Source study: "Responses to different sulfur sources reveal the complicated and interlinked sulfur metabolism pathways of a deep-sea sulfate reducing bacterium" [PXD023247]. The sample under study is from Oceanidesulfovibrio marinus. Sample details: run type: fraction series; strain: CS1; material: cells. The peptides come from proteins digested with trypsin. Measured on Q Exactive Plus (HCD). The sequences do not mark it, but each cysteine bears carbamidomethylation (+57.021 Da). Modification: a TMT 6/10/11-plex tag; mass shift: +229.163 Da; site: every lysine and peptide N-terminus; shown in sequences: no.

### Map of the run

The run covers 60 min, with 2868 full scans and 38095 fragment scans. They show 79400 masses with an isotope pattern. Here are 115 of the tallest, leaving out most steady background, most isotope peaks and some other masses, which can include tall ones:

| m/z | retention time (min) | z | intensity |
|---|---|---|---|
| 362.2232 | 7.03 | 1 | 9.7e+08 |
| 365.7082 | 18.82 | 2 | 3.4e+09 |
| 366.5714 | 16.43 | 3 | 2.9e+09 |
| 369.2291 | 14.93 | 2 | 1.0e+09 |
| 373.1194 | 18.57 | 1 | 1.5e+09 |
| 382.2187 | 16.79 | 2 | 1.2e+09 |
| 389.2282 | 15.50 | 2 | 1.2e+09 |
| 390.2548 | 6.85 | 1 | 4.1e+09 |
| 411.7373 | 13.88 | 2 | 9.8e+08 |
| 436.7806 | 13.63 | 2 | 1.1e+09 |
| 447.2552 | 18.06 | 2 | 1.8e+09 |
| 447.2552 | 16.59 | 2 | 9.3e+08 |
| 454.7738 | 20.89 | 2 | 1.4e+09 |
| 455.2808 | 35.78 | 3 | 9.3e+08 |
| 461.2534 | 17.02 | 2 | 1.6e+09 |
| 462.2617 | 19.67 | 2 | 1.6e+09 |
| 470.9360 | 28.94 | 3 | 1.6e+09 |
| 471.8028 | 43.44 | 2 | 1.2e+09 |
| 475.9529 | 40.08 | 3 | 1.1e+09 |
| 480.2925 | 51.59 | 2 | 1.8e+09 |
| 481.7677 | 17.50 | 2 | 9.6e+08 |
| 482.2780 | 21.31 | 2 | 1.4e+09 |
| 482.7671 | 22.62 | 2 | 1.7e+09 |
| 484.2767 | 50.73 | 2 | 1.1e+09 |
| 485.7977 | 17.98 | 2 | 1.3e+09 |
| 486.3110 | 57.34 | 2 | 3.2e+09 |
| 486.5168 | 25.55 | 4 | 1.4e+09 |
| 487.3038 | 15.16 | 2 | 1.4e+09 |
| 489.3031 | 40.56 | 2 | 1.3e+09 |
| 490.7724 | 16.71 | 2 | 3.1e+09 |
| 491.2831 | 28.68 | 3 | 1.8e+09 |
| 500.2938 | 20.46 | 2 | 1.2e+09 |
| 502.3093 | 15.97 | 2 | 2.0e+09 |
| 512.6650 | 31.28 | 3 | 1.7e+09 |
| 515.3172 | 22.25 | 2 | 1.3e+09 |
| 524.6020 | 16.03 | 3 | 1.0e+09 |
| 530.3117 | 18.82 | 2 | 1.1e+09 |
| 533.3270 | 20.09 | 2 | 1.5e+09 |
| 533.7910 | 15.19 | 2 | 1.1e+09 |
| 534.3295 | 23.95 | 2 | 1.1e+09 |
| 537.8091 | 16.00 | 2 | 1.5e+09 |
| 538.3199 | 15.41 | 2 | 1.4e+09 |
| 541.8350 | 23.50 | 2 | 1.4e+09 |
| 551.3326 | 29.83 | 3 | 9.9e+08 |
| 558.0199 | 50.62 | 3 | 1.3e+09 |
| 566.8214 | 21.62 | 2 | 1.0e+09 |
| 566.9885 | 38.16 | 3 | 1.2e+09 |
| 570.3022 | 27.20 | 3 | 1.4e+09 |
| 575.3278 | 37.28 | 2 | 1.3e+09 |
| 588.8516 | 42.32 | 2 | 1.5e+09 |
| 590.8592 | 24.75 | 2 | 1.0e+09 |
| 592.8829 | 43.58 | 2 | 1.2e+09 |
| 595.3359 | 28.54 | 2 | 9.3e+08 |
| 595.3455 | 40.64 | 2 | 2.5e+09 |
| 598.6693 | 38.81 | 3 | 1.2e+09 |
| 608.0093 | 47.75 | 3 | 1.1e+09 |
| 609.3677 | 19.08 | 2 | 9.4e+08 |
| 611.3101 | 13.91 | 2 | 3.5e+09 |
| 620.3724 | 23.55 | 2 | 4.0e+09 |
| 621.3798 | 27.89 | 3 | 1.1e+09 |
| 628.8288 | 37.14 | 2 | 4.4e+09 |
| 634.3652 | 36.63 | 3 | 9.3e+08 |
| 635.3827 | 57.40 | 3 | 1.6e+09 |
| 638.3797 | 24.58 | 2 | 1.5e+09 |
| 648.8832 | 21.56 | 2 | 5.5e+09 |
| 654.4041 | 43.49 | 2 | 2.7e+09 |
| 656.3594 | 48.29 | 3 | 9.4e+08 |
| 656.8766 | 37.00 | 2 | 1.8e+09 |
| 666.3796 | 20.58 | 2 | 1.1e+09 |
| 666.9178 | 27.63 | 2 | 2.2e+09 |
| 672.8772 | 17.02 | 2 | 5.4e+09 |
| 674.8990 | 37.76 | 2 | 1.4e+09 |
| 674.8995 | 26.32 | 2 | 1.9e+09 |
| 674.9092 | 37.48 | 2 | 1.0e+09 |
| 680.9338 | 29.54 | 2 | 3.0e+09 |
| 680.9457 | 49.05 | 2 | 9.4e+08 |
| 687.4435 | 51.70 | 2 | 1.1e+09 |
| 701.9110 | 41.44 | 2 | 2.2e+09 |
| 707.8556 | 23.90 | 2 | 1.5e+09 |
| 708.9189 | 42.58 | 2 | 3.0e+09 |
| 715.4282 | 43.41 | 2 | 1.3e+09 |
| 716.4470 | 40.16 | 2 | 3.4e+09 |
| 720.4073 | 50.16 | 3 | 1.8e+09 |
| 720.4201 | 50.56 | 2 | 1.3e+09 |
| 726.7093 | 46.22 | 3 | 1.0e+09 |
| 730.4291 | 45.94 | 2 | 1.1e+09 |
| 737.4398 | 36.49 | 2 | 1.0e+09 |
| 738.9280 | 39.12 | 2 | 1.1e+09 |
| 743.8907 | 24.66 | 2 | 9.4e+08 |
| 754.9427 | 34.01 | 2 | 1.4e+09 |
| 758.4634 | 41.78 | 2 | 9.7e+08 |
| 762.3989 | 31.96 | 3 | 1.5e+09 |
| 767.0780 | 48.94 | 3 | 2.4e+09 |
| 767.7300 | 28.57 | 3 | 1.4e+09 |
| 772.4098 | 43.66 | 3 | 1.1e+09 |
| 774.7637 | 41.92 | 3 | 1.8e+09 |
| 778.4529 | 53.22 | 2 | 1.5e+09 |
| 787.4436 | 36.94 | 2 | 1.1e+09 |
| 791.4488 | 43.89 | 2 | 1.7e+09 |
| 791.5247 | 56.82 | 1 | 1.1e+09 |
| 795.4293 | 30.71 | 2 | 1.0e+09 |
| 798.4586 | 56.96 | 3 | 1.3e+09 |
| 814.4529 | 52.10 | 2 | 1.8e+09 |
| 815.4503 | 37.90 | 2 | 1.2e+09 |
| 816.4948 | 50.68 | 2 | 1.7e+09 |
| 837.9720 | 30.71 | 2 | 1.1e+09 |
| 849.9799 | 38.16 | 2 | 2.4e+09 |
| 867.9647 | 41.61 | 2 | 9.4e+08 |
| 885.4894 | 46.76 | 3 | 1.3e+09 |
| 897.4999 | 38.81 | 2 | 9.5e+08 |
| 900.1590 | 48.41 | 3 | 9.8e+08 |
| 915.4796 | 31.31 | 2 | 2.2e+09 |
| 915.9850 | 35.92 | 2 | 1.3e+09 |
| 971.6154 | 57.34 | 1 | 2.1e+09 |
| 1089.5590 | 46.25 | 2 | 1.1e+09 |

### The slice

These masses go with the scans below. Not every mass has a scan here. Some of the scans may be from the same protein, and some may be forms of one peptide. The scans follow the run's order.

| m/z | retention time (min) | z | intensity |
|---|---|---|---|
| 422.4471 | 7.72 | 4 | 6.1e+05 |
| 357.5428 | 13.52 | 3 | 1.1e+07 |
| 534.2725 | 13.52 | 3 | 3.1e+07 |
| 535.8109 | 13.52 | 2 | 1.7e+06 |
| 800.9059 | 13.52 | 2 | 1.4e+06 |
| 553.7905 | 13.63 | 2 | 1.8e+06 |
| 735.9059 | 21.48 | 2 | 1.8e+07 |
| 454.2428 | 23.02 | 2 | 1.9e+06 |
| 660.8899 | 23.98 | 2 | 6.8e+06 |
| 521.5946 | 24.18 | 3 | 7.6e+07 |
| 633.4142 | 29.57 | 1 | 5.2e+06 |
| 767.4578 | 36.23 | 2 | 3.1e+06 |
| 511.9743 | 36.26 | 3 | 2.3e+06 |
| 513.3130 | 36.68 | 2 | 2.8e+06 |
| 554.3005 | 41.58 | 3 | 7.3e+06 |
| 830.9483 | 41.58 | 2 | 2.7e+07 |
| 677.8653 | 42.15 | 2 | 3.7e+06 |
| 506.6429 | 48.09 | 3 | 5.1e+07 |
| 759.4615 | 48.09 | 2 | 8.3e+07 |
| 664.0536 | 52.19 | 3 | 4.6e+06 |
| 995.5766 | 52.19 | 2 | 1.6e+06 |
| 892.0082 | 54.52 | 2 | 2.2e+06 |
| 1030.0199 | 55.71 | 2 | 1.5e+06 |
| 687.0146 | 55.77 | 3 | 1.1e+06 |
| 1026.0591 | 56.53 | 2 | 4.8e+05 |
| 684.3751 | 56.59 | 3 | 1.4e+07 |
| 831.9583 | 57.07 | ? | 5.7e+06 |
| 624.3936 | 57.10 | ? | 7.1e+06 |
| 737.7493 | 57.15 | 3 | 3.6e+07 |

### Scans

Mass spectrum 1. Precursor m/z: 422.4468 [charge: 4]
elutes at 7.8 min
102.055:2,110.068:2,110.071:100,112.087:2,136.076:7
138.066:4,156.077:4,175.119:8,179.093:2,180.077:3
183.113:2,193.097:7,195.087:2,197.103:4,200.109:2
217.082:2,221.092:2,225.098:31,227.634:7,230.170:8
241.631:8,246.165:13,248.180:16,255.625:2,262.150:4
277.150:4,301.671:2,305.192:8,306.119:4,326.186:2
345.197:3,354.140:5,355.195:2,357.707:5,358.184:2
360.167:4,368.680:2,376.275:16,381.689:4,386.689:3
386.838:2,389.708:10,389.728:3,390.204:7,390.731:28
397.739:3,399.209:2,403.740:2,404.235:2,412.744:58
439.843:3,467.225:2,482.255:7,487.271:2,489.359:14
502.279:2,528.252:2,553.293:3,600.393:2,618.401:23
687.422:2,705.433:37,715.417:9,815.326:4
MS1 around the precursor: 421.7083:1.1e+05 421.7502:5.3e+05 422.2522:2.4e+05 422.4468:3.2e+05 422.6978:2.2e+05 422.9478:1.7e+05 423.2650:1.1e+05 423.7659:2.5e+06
Best match: DHAVGYGDDEHSR
Certainty: almost certain, 99%
From: Threonine aldolase (DQK91_20705, A0A6P1ZE43)
Annotation: 102.055 [immonium E], 110.071 [immonium H], 112.087 [immonium R-NH3], 136.076 [immonium Y], 175.119 [y1], 200.109 [y3^2], 230.170 [tag ion], 241.631 [b2^2], 255.625 [y4-H2O^2], 262.150 [y2], 277.150 [b3^2], 345.197 [b1], 354.140 [internal EHS], 355.195 [b5^2], 399.209 [y3], 482.255 [b2], 528.252 [y4], 553.293 [b3], 815.326 [y7]

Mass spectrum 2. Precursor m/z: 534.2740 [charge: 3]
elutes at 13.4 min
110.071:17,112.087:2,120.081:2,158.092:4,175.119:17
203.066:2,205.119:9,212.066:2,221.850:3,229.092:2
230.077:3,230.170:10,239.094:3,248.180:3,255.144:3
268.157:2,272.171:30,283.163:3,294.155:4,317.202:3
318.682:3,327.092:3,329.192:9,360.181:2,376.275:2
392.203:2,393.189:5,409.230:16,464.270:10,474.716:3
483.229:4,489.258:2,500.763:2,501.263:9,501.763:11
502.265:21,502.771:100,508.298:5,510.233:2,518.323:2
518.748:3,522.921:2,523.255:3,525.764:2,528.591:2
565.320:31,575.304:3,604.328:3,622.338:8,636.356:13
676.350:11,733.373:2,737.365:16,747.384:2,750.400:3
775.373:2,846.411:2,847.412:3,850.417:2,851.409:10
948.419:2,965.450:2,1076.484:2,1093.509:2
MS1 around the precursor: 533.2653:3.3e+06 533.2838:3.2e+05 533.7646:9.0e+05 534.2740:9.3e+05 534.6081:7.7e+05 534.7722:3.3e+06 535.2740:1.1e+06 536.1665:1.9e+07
Best match: SFASDNNAGVHPR
Certainty: almost certain, 99%
From: Threonine aldolase (DQK91_20705, A0A6P1ZE43)
Annotation: 110.071 [immonium H], 112.087 [immonium R-NH3], 120.081 [immonium F], 158.092 [y1-NH3], 175.119 [y1], 203.066 [internal SD], 205.119 [y3^2], 229.092 [internal NN], 230.077 [internal DN], 230.170 [tag ion], 255.144 [y2-NH3], 272.171 [y2], 283.163 [y5^2], 294.155 [internal GVH], 317.202 [b1], 318.682 [y6^2], 392.203 [y3-NH3], 409.230 [y3], 464.270 [b2], 508.298 [y4], 528.591 [prec-NH3^3], 565.320 [y5], 604.328 [b4-H2O], 622.338 [b4], 636.356 [y6], 733.373 [y7-NH3], 737.365 [b5], 750.400 [y7], 847.412 [y8-NH3], 851.409 [b6], 948.419 [b7-NH3], 965.450 [b7], 1076.484 [b9-NH3], 1093.509 [b9]

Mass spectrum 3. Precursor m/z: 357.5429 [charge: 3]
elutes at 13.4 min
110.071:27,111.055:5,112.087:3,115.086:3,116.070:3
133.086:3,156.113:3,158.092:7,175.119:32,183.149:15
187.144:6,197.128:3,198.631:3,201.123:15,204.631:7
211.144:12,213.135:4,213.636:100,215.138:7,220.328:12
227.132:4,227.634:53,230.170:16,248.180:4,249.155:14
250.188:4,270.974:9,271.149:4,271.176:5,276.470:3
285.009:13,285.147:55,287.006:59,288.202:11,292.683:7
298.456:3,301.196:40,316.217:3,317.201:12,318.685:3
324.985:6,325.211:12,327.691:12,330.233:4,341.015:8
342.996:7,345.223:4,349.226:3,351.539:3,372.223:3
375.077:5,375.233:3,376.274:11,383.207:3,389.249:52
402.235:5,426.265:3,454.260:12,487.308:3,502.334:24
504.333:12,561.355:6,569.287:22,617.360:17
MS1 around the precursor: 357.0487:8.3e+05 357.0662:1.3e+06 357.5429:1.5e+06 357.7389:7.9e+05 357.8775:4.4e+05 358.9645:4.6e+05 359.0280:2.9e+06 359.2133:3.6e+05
Best match: SHDITLR
Certainty: almost certain, 99%
From: histidine kinase (E8L03_16570, A0ABX6NIN4)
Annotation: 110.071 [immonium H], 112.087 [immonium R-NH3], 158.092 [y1-NH3], 175.119 [y1], 187.144 [internal IT-CO], 197.128 [internal IT-H2O], 215.138 [internal IT], 227.634 [b2^2], 230.170 [tag ion], 271.176 [y2-NH3], 285.147 [b3^2], 288.202 [y2], 317.201 [b1], 351.539 [prec-H2O^3], 372.223 [y3-NH3], 383.207 [b5-H2O^2], 389.249 [y3], 426.265 [a2], 454.260 [b2], 502.334 [y4], 569.287 [b3], 617.360 [y5]

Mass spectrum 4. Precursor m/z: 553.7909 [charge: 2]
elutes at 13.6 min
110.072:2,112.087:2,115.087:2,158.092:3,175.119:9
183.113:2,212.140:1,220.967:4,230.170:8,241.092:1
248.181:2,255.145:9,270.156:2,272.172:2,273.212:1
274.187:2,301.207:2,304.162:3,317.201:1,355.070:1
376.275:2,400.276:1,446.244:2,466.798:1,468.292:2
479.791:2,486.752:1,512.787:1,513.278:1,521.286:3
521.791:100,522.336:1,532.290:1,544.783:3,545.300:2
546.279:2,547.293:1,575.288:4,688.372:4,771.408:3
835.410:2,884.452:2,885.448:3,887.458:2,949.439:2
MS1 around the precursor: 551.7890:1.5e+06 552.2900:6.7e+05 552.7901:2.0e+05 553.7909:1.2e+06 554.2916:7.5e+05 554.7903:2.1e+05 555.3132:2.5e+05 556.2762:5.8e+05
Best match: SEELM(ox)PR
Certainty: almost certain, 99%
From: Two-component system response regulator (DQK91_14690, A0A6P1ZHB4)
Annotation: 112.087 [immonium R-NH3], 158.092 [y1-NH3], 175.119 [y1], 230.170 [tag ion], 255.145 [y2-NH3], 272.172 [y2], 317.201 [b1], 446.244 [b2], 468.292 [y4-CH4SO], 521.791 [prec-CH4SO^2], 532.290 [y4], 544.783 [prec-H2O^2], 547.293 [a3], 575.288 [b3], 688.372 [b4], 771.408 [b5-CH4SO], 835.410 [b5]

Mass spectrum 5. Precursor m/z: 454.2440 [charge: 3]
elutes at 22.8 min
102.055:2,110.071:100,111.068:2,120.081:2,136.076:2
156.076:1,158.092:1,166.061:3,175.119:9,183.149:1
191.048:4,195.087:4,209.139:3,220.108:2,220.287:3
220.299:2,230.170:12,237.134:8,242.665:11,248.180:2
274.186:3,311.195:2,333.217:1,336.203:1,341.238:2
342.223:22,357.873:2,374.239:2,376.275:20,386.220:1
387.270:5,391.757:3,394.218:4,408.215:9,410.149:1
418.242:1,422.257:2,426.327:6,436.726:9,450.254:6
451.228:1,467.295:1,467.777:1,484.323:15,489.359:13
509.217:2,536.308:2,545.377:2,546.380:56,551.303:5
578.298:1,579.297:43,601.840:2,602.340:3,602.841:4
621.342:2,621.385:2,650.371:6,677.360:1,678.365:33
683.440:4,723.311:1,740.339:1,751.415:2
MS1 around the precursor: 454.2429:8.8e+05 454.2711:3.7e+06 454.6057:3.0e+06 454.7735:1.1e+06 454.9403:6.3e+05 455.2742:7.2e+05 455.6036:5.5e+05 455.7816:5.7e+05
Best match: unassigned

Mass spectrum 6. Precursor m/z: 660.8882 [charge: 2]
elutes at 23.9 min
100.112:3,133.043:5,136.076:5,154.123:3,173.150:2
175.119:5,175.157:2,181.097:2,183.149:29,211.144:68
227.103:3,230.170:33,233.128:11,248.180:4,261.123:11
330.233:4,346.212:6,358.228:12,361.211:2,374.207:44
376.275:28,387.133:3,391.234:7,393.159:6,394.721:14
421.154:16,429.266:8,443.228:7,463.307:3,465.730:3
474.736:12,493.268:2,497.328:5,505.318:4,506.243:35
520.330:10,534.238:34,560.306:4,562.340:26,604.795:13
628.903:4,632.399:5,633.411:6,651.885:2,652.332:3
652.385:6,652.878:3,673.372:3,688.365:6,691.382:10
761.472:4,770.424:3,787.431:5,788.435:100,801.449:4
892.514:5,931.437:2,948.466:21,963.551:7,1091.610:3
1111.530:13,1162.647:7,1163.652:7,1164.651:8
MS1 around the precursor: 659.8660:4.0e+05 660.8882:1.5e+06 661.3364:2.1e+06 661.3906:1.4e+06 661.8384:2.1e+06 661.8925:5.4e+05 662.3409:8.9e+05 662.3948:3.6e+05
Best match: QAMQLGSK
Certainty: highly likely, 90%
From: Threonine aldolase (DQK91_20705, A0A6P1ZE43)
Annotation: 230.170 [tag ion], 330.233 [a1], 358.228 [b1], 376.275 [y1], 429.266 [b2], 463.307 [y2], 520.330 [y3], 560.306 [b3], 633.411 [y4], 651.885 [prec-H2O^2], 688.365 [b4], 761.472 [y5], 801.449 [b5], 892.514 [y6], 963.551 [y7]

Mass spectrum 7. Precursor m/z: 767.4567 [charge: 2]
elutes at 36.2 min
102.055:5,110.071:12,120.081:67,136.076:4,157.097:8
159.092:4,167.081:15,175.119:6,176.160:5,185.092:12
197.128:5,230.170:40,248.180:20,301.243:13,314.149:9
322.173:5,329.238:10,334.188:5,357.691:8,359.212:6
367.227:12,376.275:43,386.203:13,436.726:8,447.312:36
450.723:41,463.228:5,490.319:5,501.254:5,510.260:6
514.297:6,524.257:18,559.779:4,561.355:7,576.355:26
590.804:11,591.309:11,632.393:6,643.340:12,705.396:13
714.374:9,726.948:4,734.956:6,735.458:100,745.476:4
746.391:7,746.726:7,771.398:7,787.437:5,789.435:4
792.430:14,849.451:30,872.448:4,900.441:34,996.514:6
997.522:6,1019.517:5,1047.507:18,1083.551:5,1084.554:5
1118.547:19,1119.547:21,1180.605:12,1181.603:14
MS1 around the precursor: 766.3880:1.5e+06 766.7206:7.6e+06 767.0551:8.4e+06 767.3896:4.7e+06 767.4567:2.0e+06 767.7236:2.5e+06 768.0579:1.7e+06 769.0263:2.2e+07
Best match: VM(ox)EALLAANK
Certainty: highly likely, 90%
From: Threonine aldolase (DQK91_20705, A0A6P1ZE43)
Annotation: 102.055 [immonium E], 230.170 [tag ion], 301.243 [a1], 329.238 [b1], 376.275 [y1], 490.319 [y2], 561.355 [y3], 632.393 [y4], 735.458 [prec-CH4SO^2], 745.476 [y5], 789.435 [b5]
Apparently also in the isolation window: HFEAGEFAPSFGSEEAK, charge 3, m/z 766.72; its peaks: 447.312 [y2], 514.297 [b2], 576.355 [y3], 643.340 [b3], 705.396 [y4], 714.374 [b4], 771.398 [b5], 792.430 [y5], 849.451 [y6], 900.441 [b6], 996.514 [y7], 1047.507 [b7], 1083.551 [y8], 1118.547 [b8], 1180.605 [y9]

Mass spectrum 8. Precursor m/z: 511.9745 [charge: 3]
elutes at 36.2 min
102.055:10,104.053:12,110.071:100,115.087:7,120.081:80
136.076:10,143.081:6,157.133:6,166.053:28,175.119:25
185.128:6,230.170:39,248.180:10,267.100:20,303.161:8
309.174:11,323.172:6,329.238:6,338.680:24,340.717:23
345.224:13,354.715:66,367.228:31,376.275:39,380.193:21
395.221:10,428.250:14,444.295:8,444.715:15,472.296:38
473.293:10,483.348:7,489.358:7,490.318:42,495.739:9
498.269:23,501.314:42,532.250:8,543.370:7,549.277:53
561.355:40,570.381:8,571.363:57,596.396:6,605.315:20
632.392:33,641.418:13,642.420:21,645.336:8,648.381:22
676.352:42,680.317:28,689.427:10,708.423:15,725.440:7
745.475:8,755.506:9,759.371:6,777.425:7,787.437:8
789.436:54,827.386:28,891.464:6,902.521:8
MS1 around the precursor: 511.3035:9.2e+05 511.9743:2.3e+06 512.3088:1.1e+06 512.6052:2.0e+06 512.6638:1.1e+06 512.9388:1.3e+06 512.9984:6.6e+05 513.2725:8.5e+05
Same neutral mass as scan 7, in a different charge state and at about the same time. Recurring here: that scan's b1, b5, y1, y2, y3, y4 and y5.
Best match: VM(ox)EALLAANK
Certainty: almost certain, 99%
From: Threonine aldolase (DQK91_20705, A0A6P1ZE43)
Annotation: 102.055 [immonium E], 104.053 [immonium M], 230.170 [tag ion], 329.238 [b1], 376.275 [y1], 473.293 [y2-NH3], 490.318 [y2], 561.355 [y3], 605.315 [b3], 632.392 [y4], 676.352 [b4], 725.440 [b5-CH4SO], 745.475 [y5], 789.436 [b5], 902.521 [b6]
Apparently also in the isolation window: LEVHFMPNYR, charge 3, m/z 512.27; its peaks: 175.119 [y1], 472.296 [b2], 549.277 [y4], 571.363 [b3], 680.317 [y5], 708.423 [b4], 827.386 [y6]

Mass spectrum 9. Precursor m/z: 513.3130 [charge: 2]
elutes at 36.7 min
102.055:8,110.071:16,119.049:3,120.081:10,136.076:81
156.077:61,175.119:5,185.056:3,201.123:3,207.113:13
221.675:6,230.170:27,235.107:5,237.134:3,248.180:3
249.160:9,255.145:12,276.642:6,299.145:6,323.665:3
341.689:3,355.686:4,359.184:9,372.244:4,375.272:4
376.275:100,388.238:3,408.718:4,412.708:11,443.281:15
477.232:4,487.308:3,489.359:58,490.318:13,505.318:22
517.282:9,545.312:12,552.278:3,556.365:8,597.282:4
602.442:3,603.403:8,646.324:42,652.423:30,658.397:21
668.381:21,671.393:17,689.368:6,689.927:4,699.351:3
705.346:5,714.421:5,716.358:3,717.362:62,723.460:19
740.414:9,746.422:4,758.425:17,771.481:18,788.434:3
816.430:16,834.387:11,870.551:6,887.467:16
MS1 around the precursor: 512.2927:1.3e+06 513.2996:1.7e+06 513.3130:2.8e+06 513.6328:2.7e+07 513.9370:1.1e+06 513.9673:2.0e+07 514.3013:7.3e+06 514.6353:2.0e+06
Best match: ISDIIVH
Certainty: highly likely, 95%
From: histidine kinase (E8L03_16570, A0ABX6NIN4)
Annotation: 110.071 [immonium H], 156.077 [y1], 230.170 [tag ion], 237.134 [y2-H2O], 255.145 [y2], 545.312 [b3], 658.397 [b4], 771.481 [b5], 870.551 [b6]

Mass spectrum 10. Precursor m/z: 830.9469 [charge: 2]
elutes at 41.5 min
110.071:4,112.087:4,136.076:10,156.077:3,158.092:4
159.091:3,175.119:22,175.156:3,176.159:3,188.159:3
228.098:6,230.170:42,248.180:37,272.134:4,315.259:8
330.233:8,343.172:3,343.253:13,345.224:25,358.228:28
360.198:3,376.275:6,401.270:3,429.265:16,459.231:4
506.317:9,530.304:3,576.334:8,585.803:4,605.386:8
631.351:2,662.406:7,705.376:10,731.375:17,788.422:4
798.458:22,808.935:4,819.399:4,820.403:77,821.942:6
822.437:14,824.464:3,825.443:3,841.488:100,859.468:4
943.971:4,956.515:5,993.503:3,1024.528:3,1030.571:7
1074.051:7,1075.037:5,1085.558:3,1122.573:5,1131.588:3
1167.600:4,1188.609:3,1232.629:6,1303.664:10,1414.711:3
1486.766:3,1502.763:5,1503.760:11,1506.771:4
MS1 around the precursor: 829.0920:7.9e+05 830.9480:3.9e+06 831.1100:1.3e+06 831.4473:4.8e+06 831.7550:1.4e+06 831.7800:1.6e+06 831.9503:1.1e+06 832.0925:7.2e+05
Best match: QAFEDPLTGLANR
Certainty: almost certain, 99%
From: Two-component system response regulator (DQK91_14690, A0A6P1ZHB4)
Annotation: 112.087 [immonium R-NH3], 158.092 [y1-NH3], 175.119 [y1], 230.170 [tag ion], 272.134 [y2-NH3], 330.233 [a1], 343.172 [y3-NH3], 358.228 [b1], 360.198 [y3], 401.270 [a2], 429.265 [b2], 530.304 [y5], 576.334 [b3], 631.351 [y6], 705.376 [b4], 820.403 [b5], 821.942 [prec-H2O^2], 822.437 [prec-NH3^2], 824.464 [y8-NH3], 841.488 [y8], 956.515 [y9], 1085.558 [y10], 1131.588 [b8], 1188.609 [b9], 1232.629 [y11], 1303.664 [y12], 1486.766 [b12]

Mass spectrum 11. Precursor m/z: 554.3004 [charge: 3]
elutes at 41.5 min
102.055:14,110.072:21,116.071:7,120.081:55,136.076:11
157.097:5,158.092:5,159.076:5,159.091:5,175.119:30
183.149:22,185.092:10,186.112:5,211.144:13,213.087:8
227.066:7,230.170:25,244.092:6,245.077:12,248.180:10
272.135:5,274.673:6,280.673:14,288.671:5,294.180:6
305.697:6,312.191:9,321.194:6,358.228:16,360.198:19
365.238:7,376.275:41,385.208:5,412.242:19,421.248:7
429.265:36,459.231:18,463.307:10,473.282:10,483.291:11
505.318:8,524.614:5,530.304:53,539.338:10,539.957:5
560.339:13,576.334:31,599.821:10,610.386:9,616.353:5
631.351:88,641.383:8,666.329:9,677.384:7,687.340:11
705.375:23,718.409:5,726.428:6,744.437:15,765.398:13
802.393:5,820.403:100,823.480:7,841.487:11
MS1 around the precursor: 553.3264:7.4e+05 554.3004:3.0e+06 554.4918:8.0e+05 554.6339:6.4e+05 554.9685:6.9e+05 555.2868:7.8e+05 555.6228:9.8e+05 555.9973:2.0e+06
The same neutral mass as scan 10, in a different charge state and at about the same time. Shared peaks include that scan's b3, b4, b5, y1, y3, y5, y6 and y8.
Best match: QAFEDPLTGLANR
Certainty: almost certain, 99%
From: Two-component system response regulator (DQK91_14690, A0A6P1ZHB4)
Annotation: 102.055 [immonium E], 120.081 [immonium F], 158.092 [y1-NH3], 159.076 [internal TG], 175.119 [y1], 183.149 [internal PL-CO], 185.092 [internal DP-CO], 211.144 [internal PL], 213.087 [internal DP], 227.066 [internal ED-H2O], 230.170 [tag ion], 245.077 [internal ED], 272.135 [y2-NH3], 294.180 [internal PLT-H2O], 312.191 [internal PLT], 358.228 [b1], 360.198 [y3], 412.242 [b2-NH3], 421.248 [y8^2], 429.265 [b2], 473.282 [y4], 530.304 [y5], 576.334 [b3], 631.351 [y6], 677.384 [a4], 705.375 [b4], 726.428 [y7-H2O], 744.437 [y7], 802.393 [b5-H2O], 820.403 [b5], 823.480 [y8-H2O], 841.487 [y8]

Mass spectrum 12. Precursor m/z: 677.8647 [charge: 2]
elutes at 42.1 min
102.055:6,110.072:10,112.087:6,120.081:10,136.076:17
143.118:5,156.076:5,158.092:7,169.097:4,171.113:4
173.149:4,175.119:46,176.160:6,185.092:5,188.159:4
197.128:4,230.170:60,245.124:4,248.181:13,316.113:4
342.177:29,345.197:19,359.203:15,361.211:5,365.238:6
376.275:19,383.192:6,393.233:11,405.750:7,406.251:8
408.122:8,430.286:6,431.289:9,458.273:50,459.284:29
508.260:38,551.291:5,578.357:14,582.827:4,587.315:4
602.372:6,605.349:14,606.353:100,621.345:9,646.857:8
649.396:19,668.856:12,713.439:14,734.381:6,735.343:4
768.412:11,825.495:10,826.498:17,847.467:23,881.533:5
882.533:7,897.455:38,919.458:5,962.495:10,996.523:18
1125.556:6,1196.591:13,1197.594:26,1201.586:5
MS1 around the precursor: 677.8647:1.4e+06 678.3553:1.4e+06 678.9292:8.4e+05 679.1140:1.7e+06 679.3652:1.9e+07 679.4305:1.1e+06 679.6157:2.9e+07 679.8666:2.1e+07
Best match: YN(deam)LFEVPSR
Certainty: almost certain, 99%
From: Universal stress protein (DQK91_03700, A0A6P1ZKZ7)
Annotation: 102.055 [immonium E], 112.087 [immonium R-NH3], 120.081 [immonium F], 136.076 [immonium Y], 158.092 [y1-NH3], 175.119 [y1], 185.092 [internal PS], 197.128 [internal VP], 230.170 [tag ion], 245.124 [y2-NH3], 342.177 [y3-NH3], 359.203 [y3], 365.238 [a1], 393.233 [b1], 458.273 [y4], 508.260 [b2], 587.315 [y5], 621.345 [b3], 668.856 [prec-H2O^2], 734.381 [y6], 768.412 [b4], 847.467 [y7], 897.455 [b5], 962.495 [y8], 996.523 [b6]

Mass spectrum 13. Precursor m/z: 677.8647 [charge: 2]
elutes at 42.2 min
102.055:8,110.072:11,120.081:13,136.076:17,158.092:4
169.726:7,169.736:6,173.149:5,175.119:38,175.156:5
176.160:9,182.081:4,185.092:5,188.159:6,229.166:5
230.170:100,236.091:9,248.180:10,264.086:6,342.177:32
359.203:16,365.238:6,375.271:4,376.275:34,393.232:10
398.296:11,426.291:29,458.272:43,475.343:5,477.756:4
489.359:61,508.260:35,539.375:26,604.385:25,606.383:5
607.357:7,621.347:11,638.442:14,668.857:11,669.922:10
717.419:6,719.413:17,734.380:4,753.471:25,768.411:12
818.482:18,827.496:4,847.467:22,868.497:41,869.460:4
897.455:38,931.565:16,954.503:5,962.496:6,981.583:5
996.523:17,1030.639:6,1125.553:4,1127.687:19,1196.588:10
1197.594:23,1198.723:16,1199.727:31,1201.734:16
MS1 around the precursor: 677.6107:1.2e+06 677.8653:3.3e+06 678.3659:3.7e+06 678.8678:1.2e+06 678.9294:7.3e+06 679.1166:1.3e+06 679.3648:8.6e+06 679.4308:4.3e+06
Same precursor as scan 12 and at about the same time. The peaks in common include scan 12's b5, b6, y1, y3, y4, y6, y7 and y8.
Best match: YN(deam)LFEVPSR
Certainty: almost certain, 99%
From: Universal stress protein (DQK91_03700, A0A6P1ZKZ7)
Annotation: 102.055 [immonium E], 120.081 [immonium F], 136.076 [immonium Y], 158.092 [y1-NH3], 175.119 [y1], 230.170 [tag ion], 342.177 [y3-NH3], 359.203 [y3], 365.238 [a1], 393.232 [b1], 458.272 [y4], 508.260 [b2], 621.347 [b3], 668.857 [prec-H2O^2], 734.380 [y6], 768.411 [b4], 847.467 [y7], 869.460 [a5], 897.455 [b5], 962.496 [y8], 996.523 [b6]

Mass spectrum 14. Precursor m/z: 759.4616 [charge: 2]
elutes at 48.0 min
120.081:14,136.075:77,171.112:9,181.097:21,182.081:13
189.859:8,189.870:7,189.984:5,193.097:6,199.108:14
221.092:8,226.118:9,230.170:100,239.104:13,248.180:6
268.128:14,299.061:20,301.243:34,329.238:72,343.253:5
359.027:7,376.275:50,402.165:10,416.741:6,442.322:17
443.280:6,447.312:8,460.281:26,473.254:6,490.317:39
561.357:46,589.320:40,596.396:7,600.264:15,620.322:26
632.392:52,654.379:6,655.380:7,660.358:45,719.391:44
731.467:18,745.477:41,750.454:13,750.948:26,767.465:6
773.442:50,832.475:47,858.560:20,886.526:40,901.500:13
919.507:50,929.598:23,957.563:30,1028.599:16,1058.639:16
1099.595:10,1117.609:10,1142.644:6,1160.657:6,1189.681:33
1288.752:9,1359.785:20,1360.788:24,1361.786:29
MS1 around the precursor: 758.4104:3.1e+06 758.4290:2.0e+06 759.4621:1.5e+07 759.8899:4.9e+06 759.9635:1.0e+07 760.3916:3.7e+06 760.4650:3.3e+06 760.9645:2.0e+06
Compared with scan 7, the neutral mass is about 15.99 Da lighter. Shared peaks include that scan's b1, y1, y2, y3, y4 and y5. Moved by the same mass: scan 7's b5 to 773.442.
Best match: VMEALLAANK
Certainty: almost certain, 99%
From: Threonine aldolase (DQK91_20705, A0A6P1ZE43)
Annotation: 230.170 [tag ion], 301.243 [a1], 329.238 [b1], 376.275 [y1], 460.281 [b2], 490.317 [y2], 561.357 [y3], 589.320 [b3], 632.392 [y4], 660.358 [b4], 745.477 [y5], 750.454 [prec-H2O^2], 750.948 [prec-NH3^2], 773.442 [b5], 858.560 [y6], 886.526 [b6], 929.598 [y7], 957.563 [b7], 1028.599 [b8], 1058.639 [y8], 1142.644 [b9], 1189.681 [y9]

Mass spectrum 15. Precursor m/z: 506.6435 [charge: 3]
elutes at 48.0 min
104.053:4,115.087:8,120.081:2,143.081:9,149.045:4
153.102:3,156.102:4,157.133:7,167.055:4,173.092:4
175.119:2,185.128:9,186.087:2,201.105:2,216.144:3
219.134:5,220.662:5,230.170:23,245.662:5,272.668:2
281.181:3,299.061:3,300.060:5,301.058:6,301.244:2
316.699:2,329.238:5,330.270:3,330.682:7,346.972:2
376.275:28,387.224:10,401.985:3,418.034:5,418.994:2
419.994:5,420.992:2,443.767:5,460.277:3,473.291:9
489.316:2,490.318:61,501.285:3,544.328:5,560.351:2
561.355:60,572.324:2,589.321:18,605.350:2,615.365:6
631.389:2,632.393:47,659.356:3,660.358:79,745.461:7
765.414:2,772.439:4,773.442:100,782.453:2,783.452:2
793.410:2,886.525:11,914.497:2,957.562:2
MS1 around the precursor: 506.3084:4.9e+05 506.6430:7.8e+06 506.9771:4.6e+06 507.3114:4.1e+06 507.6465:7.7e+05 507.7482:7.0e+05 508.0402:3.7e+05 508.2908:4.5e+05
Same neutral mass as scan 14, at another charge and at about the same time. The peaks in common include scan 14's b4, b5, b6, b7, y1, y2, y3 and y4.
Best match: VMEALLAANK
Certainty: almost certain, 99%
From: Threonine aldolase (DQK91_20705, A0A6P1ZE43)
Annotation: 104.053 [immonium M], 115.087 [internal AA-CO], 143.081 [internal AA], 157.133 [internal AL-CO], 185.128 [internal AL], 186.087 [internal AN], 230.170 [tag ion], 245.662 [y2^2], 272.668 [y3-NH3^2], 281.181 [y3^2], 301.244 [a1], 316.699 [y4^2], 329.238 [b1], 376.275 [y1], 460.277 [b2], 473.291 [y2-NH3], 490.318 [y2], 544.328 [y3-NH3], 561.355 [y3], 589.321 [b3], 615.365 [y4-NH3], 632.393 [y4], 660.358 [b4], 773.442 [b5], 886.525 [b6], 957.562 [b7]

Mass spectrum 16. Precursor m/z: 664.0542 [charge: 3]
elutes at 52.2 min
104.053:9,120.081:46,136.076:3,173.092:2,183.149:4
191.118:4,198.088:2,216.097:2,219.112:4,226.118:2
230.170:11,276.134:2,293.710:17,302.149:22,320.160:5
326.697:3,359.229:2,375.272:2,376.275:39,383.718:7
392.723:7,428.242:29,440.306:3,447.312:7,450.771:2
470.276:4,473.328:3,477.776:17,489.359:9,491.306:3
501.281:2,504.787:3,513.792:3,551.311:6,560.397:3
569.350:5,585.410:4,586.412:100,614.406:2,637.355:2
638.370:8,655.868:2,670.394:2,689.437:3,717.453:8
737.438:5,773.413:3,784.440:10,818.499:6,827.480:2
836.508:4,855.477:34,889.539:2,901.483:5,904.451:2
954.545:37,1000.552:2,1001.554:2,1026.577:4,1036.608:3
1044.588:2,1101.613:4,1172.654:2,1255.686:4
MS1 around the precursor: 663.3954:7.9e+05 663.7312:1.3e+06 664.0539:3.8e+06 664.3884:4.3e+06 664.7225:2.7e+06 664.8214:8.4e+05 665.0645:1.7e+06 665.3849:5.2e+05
Best match: PIETNAVFATMPLK
Certainty: almost certain, 99%
From: Threonine aldolase (DQK91_20705, A0A6P1ZE43)
Annotation: 104.053 [immonium M], 120.081 [immonium F], 173.092 [internal AT], 191.118 [internal FA-CO], 198.088 [internal TN-H2O], 216.097 [internal TN], 219.112 [internal FA], 230.170 [tag ion], 293.710 [y3^2], 302.149 [internal FAT-H2O], 320.160 [internal FAT], 359.229 [y4^2], 376.275 [y1], 440.306 [b2], 489.359 [y2], 569.350 [b3], 586.412 [y3], 670.394 [b4], 717.453 [y4], 784.440 [b5], 818.499 [y5], 827.480 [a6], 855.477 [b6], 889.539 [y6], 954.545 [b7], 1036.608 [y7], 1101.613 [b8], 1172.654 [b9], 1255.686 [b10-H2O]

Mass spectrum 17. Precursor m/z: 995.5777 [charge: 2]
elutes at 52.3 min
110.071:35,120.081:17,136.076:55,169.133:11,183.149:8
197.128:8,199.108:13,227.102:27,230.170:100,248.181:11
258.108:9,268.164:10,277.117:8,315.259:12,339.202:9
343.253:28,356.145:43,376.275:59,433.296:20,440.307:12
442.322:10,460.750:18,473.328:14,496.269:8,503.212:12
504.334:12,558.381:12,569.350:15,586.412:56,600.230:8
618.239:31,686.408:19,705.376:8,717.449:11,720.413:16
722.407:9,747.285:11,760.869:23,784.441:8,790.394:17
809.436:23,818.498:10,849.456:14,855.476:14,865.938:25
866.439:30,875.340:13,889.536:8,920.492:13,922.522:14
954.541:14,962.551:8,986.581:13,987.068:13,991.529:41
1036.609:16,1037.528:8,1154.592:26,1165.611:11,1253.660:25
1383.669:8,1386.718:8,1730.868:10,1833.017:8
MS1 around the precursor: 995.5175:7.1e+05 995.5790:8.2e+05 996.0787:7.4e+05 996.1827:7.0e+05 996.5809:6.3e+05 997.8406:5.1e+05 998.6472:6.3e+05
The same neutral mass as scan 16, at another charge and at about the same time. Shared peaks include scan 16's b6, b7, y1, y3, y4, y5, y6 and y7.
Best match: PIETNAVFATMPLK
Certainty: almost certain, 98%
From: Threonine aldolase (DQK91_20705, A0A6P1ZE43)
Annotation: 120.081 [immonium F], 230.170 [tag ion], 376.275 [y1], 440.307 [b2], 569.350 [b3], 586.412 [y3], 717.449 [y4], 784.441 [b5], 818.498 [y5], 855.476 [b6], 889.536 [y6], 954.541 [b7], 987.068 [prec-NH3^2], 1036.609 [y7], 1386.718 [b11-H2O]

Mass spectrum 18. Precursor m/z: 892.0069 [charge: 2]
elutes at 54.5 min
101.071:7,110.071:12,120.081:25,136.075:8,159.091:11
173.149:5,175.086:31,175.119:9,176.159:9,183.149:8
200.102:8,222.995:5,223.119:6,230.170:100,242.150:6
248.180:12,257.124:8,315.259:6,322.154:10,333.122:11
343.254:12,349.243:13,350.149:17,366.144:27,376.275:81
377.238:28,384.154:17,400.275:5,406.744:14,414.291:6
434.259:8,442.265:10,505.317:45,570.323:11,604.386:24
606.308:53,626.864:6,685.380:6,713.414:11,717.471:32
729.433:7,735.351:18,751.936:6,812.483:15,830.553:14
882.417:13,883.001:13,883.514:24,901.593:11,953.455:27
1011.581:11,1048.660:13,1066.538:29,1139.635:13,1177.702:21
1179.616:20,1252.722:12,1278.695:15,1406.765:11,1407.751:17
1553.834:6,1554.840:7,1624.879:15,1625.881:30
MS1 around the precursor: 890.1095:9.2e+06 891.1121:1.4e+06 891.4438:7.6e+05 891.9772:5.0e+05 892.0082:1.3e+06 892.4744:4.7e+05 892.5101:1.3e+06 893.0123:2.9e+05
Best match: FGGDEFAILVEK
Certainty: almost certain, 99%
From: Two-component system response regulator (DQK91_14690, A0A6P1ZHB4)
Annotation: 120.081 [immonium F], 230.170 [tag ion], 349.243 [a1], 376.275 [y1], 377.238 [b1], 434.259 [b2], 505.317 [y2], 604.386 [y3], 606.308 [b4], 717.471 [y4], 735.351 [b5], 830.553 [y5], 882.417 [b6], 883.001 [prec-H2O^2], 901.593 [y6], 953.455 [b7], 1048.660 [y7], 1066.538 [b8], 1177.702 [y8], 1179.616 [b9], 1278.695 [b10], 1406.765 [y11]

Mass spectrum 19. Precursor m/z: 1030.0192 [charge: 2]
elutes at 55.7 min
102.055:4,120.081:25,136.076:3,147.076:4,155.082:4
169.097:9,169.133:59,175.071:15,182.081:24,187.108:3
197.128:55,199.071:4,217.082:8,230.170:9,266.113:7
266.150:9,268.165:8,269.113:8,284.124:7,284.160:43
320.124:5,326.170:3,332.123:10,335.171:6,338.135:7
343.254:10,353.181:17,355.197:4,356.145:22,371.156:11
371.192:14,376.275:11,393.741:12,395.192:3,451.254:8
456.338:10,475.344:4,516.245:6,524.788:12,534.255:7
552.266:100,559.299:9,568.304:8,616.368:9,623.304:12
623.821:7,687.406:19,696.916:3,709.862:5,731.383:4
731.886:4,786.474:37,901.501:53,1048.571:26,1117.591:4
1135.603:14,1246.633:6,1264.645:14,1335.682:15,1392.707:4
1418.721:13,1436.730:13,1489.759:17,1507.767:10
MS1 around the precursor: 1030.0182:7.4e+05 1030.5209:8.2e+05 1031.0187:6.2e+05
Best match: ILCAVDFSEATAPVSSY
Certainty: almost certain, 99%
From: Universal stress protein (DQK91_03700, A0A6P1ZKZ7)
Annotation: 102.055 [immonium E], 120.081 [immonium F], 136.076 [immonium Y], 147.076 [internal SS-CO], 169.097 [internal AP], 169.133 [internal PV-CO], 175.071 [internal SS], 182.081 [y1], 187.108 [internal VS], 197.128 [internal PV], 199.071 [internal SE-H2O], 217.082 [internal SE], 230.170 [tag ion], 266.150 [internal PVS-H2O], 268.165 [internal APV], 269.113 [y2], 284.160 [internal PVS], 338.135 [y3-H2O], 343.254 [b1], 355.197 [internal APVS], 356.145 [y3], 371.192 [internal PVSS], 456.338 [b2], 534.255 [y5-H2O], 552.266 [y5], 616.368 [b3], 623.304 [y6], 687.406 [b4], 786.474 [b5], 901.501 [b6], 1048.571 [b7], 1117.591 [b8-H2O], 1135.603 [b8], 1246.633 [b9-H2O], 1264.645 [b9], 1335.682 [b10], 1418.721 [b11-H2O], 1436.730 [b11], 1489.759 [b12-H2O], 1507.767 [b12]

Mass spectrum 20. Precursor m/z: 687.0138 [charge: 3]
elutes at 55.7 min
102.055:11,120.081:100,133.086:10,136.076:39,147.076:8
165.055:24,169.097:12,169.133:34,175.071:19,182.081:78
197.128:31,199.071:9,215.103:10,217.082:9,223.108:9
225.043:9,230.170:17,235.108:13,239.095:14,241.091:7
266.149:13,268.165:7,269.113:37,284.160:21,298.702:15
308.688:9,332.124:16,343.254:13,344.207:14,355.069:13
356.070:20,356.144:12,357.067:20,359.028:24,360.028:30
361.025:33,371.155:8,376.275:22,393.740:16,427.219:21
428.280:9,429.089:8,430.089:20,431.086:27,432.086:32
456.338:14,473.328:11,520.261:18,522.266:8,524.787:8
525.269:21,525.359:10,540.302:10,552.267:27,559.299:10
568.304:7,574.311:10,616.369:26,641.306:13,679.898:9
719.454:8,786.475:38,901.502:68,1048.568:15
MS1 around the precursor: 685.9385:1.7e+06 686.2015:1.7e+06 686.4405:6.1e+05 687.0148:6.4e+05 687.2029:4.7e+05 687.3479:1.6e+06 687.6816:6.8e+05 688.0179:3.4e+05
Same neutral mass as scan 19, at another charge and at about the same time. The peaks in common include scan 19's b3, b5, b6, b7, y1, y2, y3 and y5.
Best match: ILCAVDFSEATAPVSSY
Certainty: almost certain, 99%
From: Universal stress protein (DQK91_03700, A0A6P1ZKZ7)
Annotation: 102.055 [immonium E], 120.081 [immonium F], 136.076 [immonium Y], 182.081 [y1], 230.170 [tag ion], 266.149 [internal PVS-H2O], 268.165 [internal APV], 269.113 [y2], 284.160 [internal PVS], 343.254 [b1], 356.144 [y3], 456.338 [b2], 552.267 [y5], 616.369 [b3], 786.475 [b5], 901.502 [b6], 1048.568 [b7]

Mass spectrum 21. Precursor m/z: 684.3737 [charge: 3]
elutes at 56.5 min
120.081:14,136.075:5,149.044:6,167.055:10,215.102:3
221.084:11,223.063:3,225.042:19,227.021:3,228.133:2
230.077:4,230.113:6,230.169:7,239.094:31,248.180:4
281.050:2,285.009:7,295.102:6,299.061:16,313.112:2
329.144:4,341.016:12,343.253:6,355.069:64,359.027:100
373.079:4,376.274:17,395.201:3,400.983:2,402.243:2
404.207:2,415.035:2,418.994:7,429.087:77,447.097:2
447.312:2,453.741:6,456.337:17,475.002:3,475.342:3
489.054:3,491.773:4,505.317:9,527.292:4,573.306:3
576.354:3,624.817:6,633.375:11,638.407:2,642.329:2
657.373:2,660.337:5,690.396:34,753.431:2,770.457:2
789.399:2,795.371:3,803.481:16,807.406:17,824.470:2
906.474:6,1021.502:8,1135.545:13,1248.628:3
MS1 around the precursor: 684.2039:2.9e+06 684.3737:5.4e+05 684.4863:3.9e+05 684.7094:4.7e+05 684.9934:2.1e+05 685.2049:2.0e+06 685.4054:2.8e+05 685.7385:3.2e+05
Best match: DIDSFVDNIIGGAEK
Certainty: almost certain, 98%
From: Universal stress protein (DQK91_03700, A0A6P1ZKZ7)
Annotation: 120.081 [immonium F], 228.133 [internal IGG], 230.169 [tag ion], 329.144 [internal VDN], 376.274 [y1], 402.243 [y6^2], 505.317 [y2], 573.306 [b3], 576.354 [y3], 633.375 [y4], 642.329 [b4-H2O], 660.337 [b4], 690.396 [y5], 789.399 [b5-H2O], 803.481 [y6], 807.406 [b5], 906.474 [b6], 1021.502 [b7], 1135.545 [b8], 1248.628 [b9]

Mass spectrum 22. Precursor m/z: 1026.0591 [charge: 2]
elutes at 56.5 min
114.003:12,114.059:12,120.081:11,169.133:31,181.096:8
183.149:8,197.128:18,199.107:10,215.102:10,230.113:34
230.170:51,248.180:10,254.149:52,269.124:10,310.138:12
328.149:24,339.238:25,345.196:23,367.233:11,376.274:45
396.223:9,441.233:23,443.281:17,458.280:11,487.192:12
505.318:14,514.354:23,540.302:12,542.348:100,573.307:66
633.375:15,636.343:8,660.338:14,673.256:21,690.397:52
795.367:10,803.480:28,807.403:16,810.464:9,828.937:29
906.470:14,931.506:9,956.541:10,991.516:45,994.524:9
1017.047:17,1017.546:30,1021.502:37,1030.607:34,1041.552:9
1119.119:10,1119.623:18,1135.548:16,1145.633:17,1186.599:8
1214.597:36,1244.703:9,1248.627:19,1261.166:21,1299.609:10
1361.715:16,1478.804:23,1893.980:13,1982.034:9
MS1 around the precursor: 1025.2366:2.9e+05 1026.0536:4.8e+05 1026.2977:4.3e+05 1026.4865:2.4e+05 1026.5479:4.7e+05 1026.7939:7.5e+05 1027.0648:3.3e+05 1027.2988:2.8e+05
The same neutral mass as scan 21, at another charge and at about the same time. Recurring here: scan 21's b7, b8, b9, y1, y2, y4, y5 and y6.
Best match: DIDSFVDNIIGGAEK
Certainty: almost certain, 99%
From: Universal stress protein (DQK91_03700, A0A6P1ZKZ7)
Annotation: 120.081 [immonium F], 230.170 [tag ion], 345.196 [b1], 376.274 [y1], 458.280 [b2], 505.318 [y2], 573.307 [b3], 633.375 [y4], 660.338 [b4], 690.397 [y5], 803.480 [y6], 807.403 [b5], 906.470 [b6], 1017.047 [prec-H2O^2], 1017.546 [prec-NH3^2], 1021.502 [b7], 1030.607 [y8], 1135.548 [b8], 1145.633 [y9], 1244.703 [y10], 1248.627 [b9], 1361.715 [b10], 1478.804 [y12]

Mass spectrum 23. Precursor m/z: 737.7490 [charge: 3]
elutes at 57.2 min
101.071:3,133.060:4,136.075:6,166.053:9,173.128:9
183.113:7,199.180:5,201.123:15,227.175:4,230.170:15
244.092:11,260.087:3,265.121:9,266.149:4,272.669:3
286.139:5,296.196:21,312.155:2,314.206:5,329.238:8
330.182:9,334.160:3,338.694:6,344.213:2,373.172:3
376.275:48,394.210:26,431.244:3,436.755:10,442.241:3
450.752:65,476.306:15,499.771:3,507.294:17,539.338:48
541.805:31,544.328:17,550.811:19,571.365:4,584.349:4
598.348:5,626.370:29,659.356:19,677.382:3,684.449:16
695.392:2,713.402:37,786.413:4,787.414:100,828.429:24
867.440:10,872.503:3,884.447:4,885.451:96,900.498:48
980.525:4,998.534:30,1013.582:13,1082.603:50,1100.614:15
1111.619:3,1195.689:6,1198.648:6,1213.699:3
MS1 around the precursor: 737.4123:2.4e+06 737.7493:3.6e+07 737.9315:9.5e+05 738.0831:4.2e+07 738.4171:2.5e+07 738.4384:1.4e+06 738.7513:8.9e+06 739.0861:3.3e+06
Best match: NSIDQILSILGDSSYK
Certainty: almost certain, 99%
From: ABC transporter substrate-binding protein (E8L03_00690, A0ABX6NAA4)
Annotation: 101.071 [immonium Q], 136.075 [immonium Y], 173.128 [internal SI-CO], 183.113 [internal SI-H2O], 199.180 [internal IL-CO], 201.123 [internal SI], 227.175 [internal IL], 230.170 [tag ion], 244.092 [internal DQ], 260.087 [internal GDS], 286.139 [internal LGD], 296.196 [internal ILS-H2O], 314.206 [internal ILS], 344.213 [b1], 373.172 [internal LGDS], 376.275 [y1], 431.244 [b2], 499.771 [y7^2], 539.338 [y2], 544.328 [b3], 626.370 [y3], 659.356 [b4], 695.392 [y4-H2O], 713.402 [y4], 787.414 [b5], 828.429 [y5], 867.440 [y6-H2O], 872.503 [a6], 885.451 [y6], 900.498 [b6], 980.525 [y7-H2O], 998.534 [y7], 1013.582 [b7], 1082.603 [b8-H2O], 1100.614 [b8], 1111.619 [y8], 1195.689 [b9-H2O], 1198.648 [y9], 1213.699 [b9]

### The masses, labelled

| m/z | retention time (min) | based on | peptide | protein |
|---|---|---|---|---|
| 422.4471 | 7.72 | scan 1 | DHAVGYGDDEHSR | Threonine aldolase (A0A6P1ZE43) |
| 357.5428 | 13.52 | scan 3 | SHDITLR | histidine kinase (A0ABX6NIN4) |
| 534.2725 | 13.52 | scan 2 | SFASDNNAGVHPR | Threonine aldolase (A0A6P1ZE43) |
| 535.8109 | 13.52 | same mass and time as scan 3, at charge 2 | SHDITLR | histidine kinase (A0ABX6NIN4) |
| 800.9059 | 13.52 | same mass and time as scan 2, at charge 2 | SFASDNNAGVHPR | Threonine aldolase (A0A6P1ZE43) |
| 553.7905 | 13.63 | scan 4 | SEELM(ox)PR | Two-component system response regulator (A0A6P1ZHB4) |
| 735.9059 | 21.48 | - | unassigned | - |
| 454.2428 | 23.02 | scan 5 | unassigned | - |
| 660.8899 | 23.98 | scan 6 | QAMQLGSK | Threonine aldolase (A0A6P1ZE43) |
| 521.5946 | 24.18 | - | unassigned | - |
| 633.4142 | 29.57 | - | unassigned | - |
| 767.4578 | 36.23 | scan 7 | VM(ox)EALLAANK | Threonine aldolase (A0A6P1ZE43) |
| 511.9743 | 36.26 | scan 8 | VM(ox)EALLAANK | Threonine aldolase (A0A6P1ZE43) |
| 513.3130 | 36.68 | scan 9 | ISDIIVH | histidine kinase (A0ABX6NIN4) |
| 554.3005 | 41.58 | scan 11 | QAFEDPLTGLANR | Two-component system response regulator (A0A6P1ZHB4) |
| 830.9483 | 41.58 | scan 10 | QAFEDPLTGLANR | Two-component system response regulator (A0A6P1ZHB4) |
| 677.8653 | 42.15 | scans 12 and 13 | YN(deam)LFEVPSR | Universal stress protein (A0A6P1ZKZ7) |
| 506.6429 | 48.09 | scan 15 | VMEALLAANK | Threonine aldolase (A0A6P1ZE43) |
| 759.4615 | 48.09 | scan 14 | VMEALLAANK | Threonine aldolase (A0A6P1ZE43) |
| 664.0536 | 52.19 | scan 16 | PIETNAVFATMPLK | Threonine aldolase (A0A6P1ZE43) |
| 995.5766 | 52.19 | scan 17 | PIETNAVFATMPLK | Threonine aldolase (A0A6P1ZE43) |
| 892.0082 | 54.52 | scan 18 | FGGDEFAILVEK | Two-component system response regulator (A0A6P1ZHB4) |
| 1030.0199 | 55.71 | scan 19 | ILCAVDFSEATAPVSSY | Universal stress protein (A0A6P1ZKZ7) |
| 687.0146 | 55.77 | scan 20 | ILCAVDFSEATAPVSSY | Universal stress protein (A0A6P1ZKZ7) |
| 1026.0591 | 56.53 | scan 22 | DIDSFVDNIIGGAEK | Universal stress protein (A0A6P1ZKZ7) |
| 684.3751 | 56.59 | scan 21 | DIDSFVDNIIGGAEK | Universal stress protein (A0A6P1ZKZ7) |
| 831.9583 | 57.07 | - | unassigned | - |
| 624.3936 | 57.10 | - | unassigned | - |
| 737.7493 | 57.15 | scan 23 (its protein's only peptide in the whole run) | NSIDQILSILGDSSYK | ABC transporter substrate-binding protein (A0ABX6NAA4) (rests on one peptide) |

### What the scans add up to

- Scans 1, 2, 6, 7, 8, 14, 15, 16 and 17: 5 peptides of Threonine aldolase (DQK91_20705, A0A6P1ZE43). These scans cover residues 3-38, 228-235 and 281-294 of its 341 residues.
- Scans 3 and 9: 2 peptides of histidine kinase (E8L03_16570, A0ABX6NIN4). These scans cover residues 718-724 and 758-764 of its 903 residues.
- Scans 4, 10, 11 and 18: 3 peptides of Two-component system response regulator (DQK91_14690, A0A6P1ZHB4). These scans cover residues 206-212, 290-302 and 370-381 of its 749 residues.
- Scans 12, 13, 19, 20, 21 and 22: 3 peptides of Universal stress protein (DQK91_03700, A0A6P1ZKZ7). These scans cover residues 7-23 and 47-70 of its 148 residues.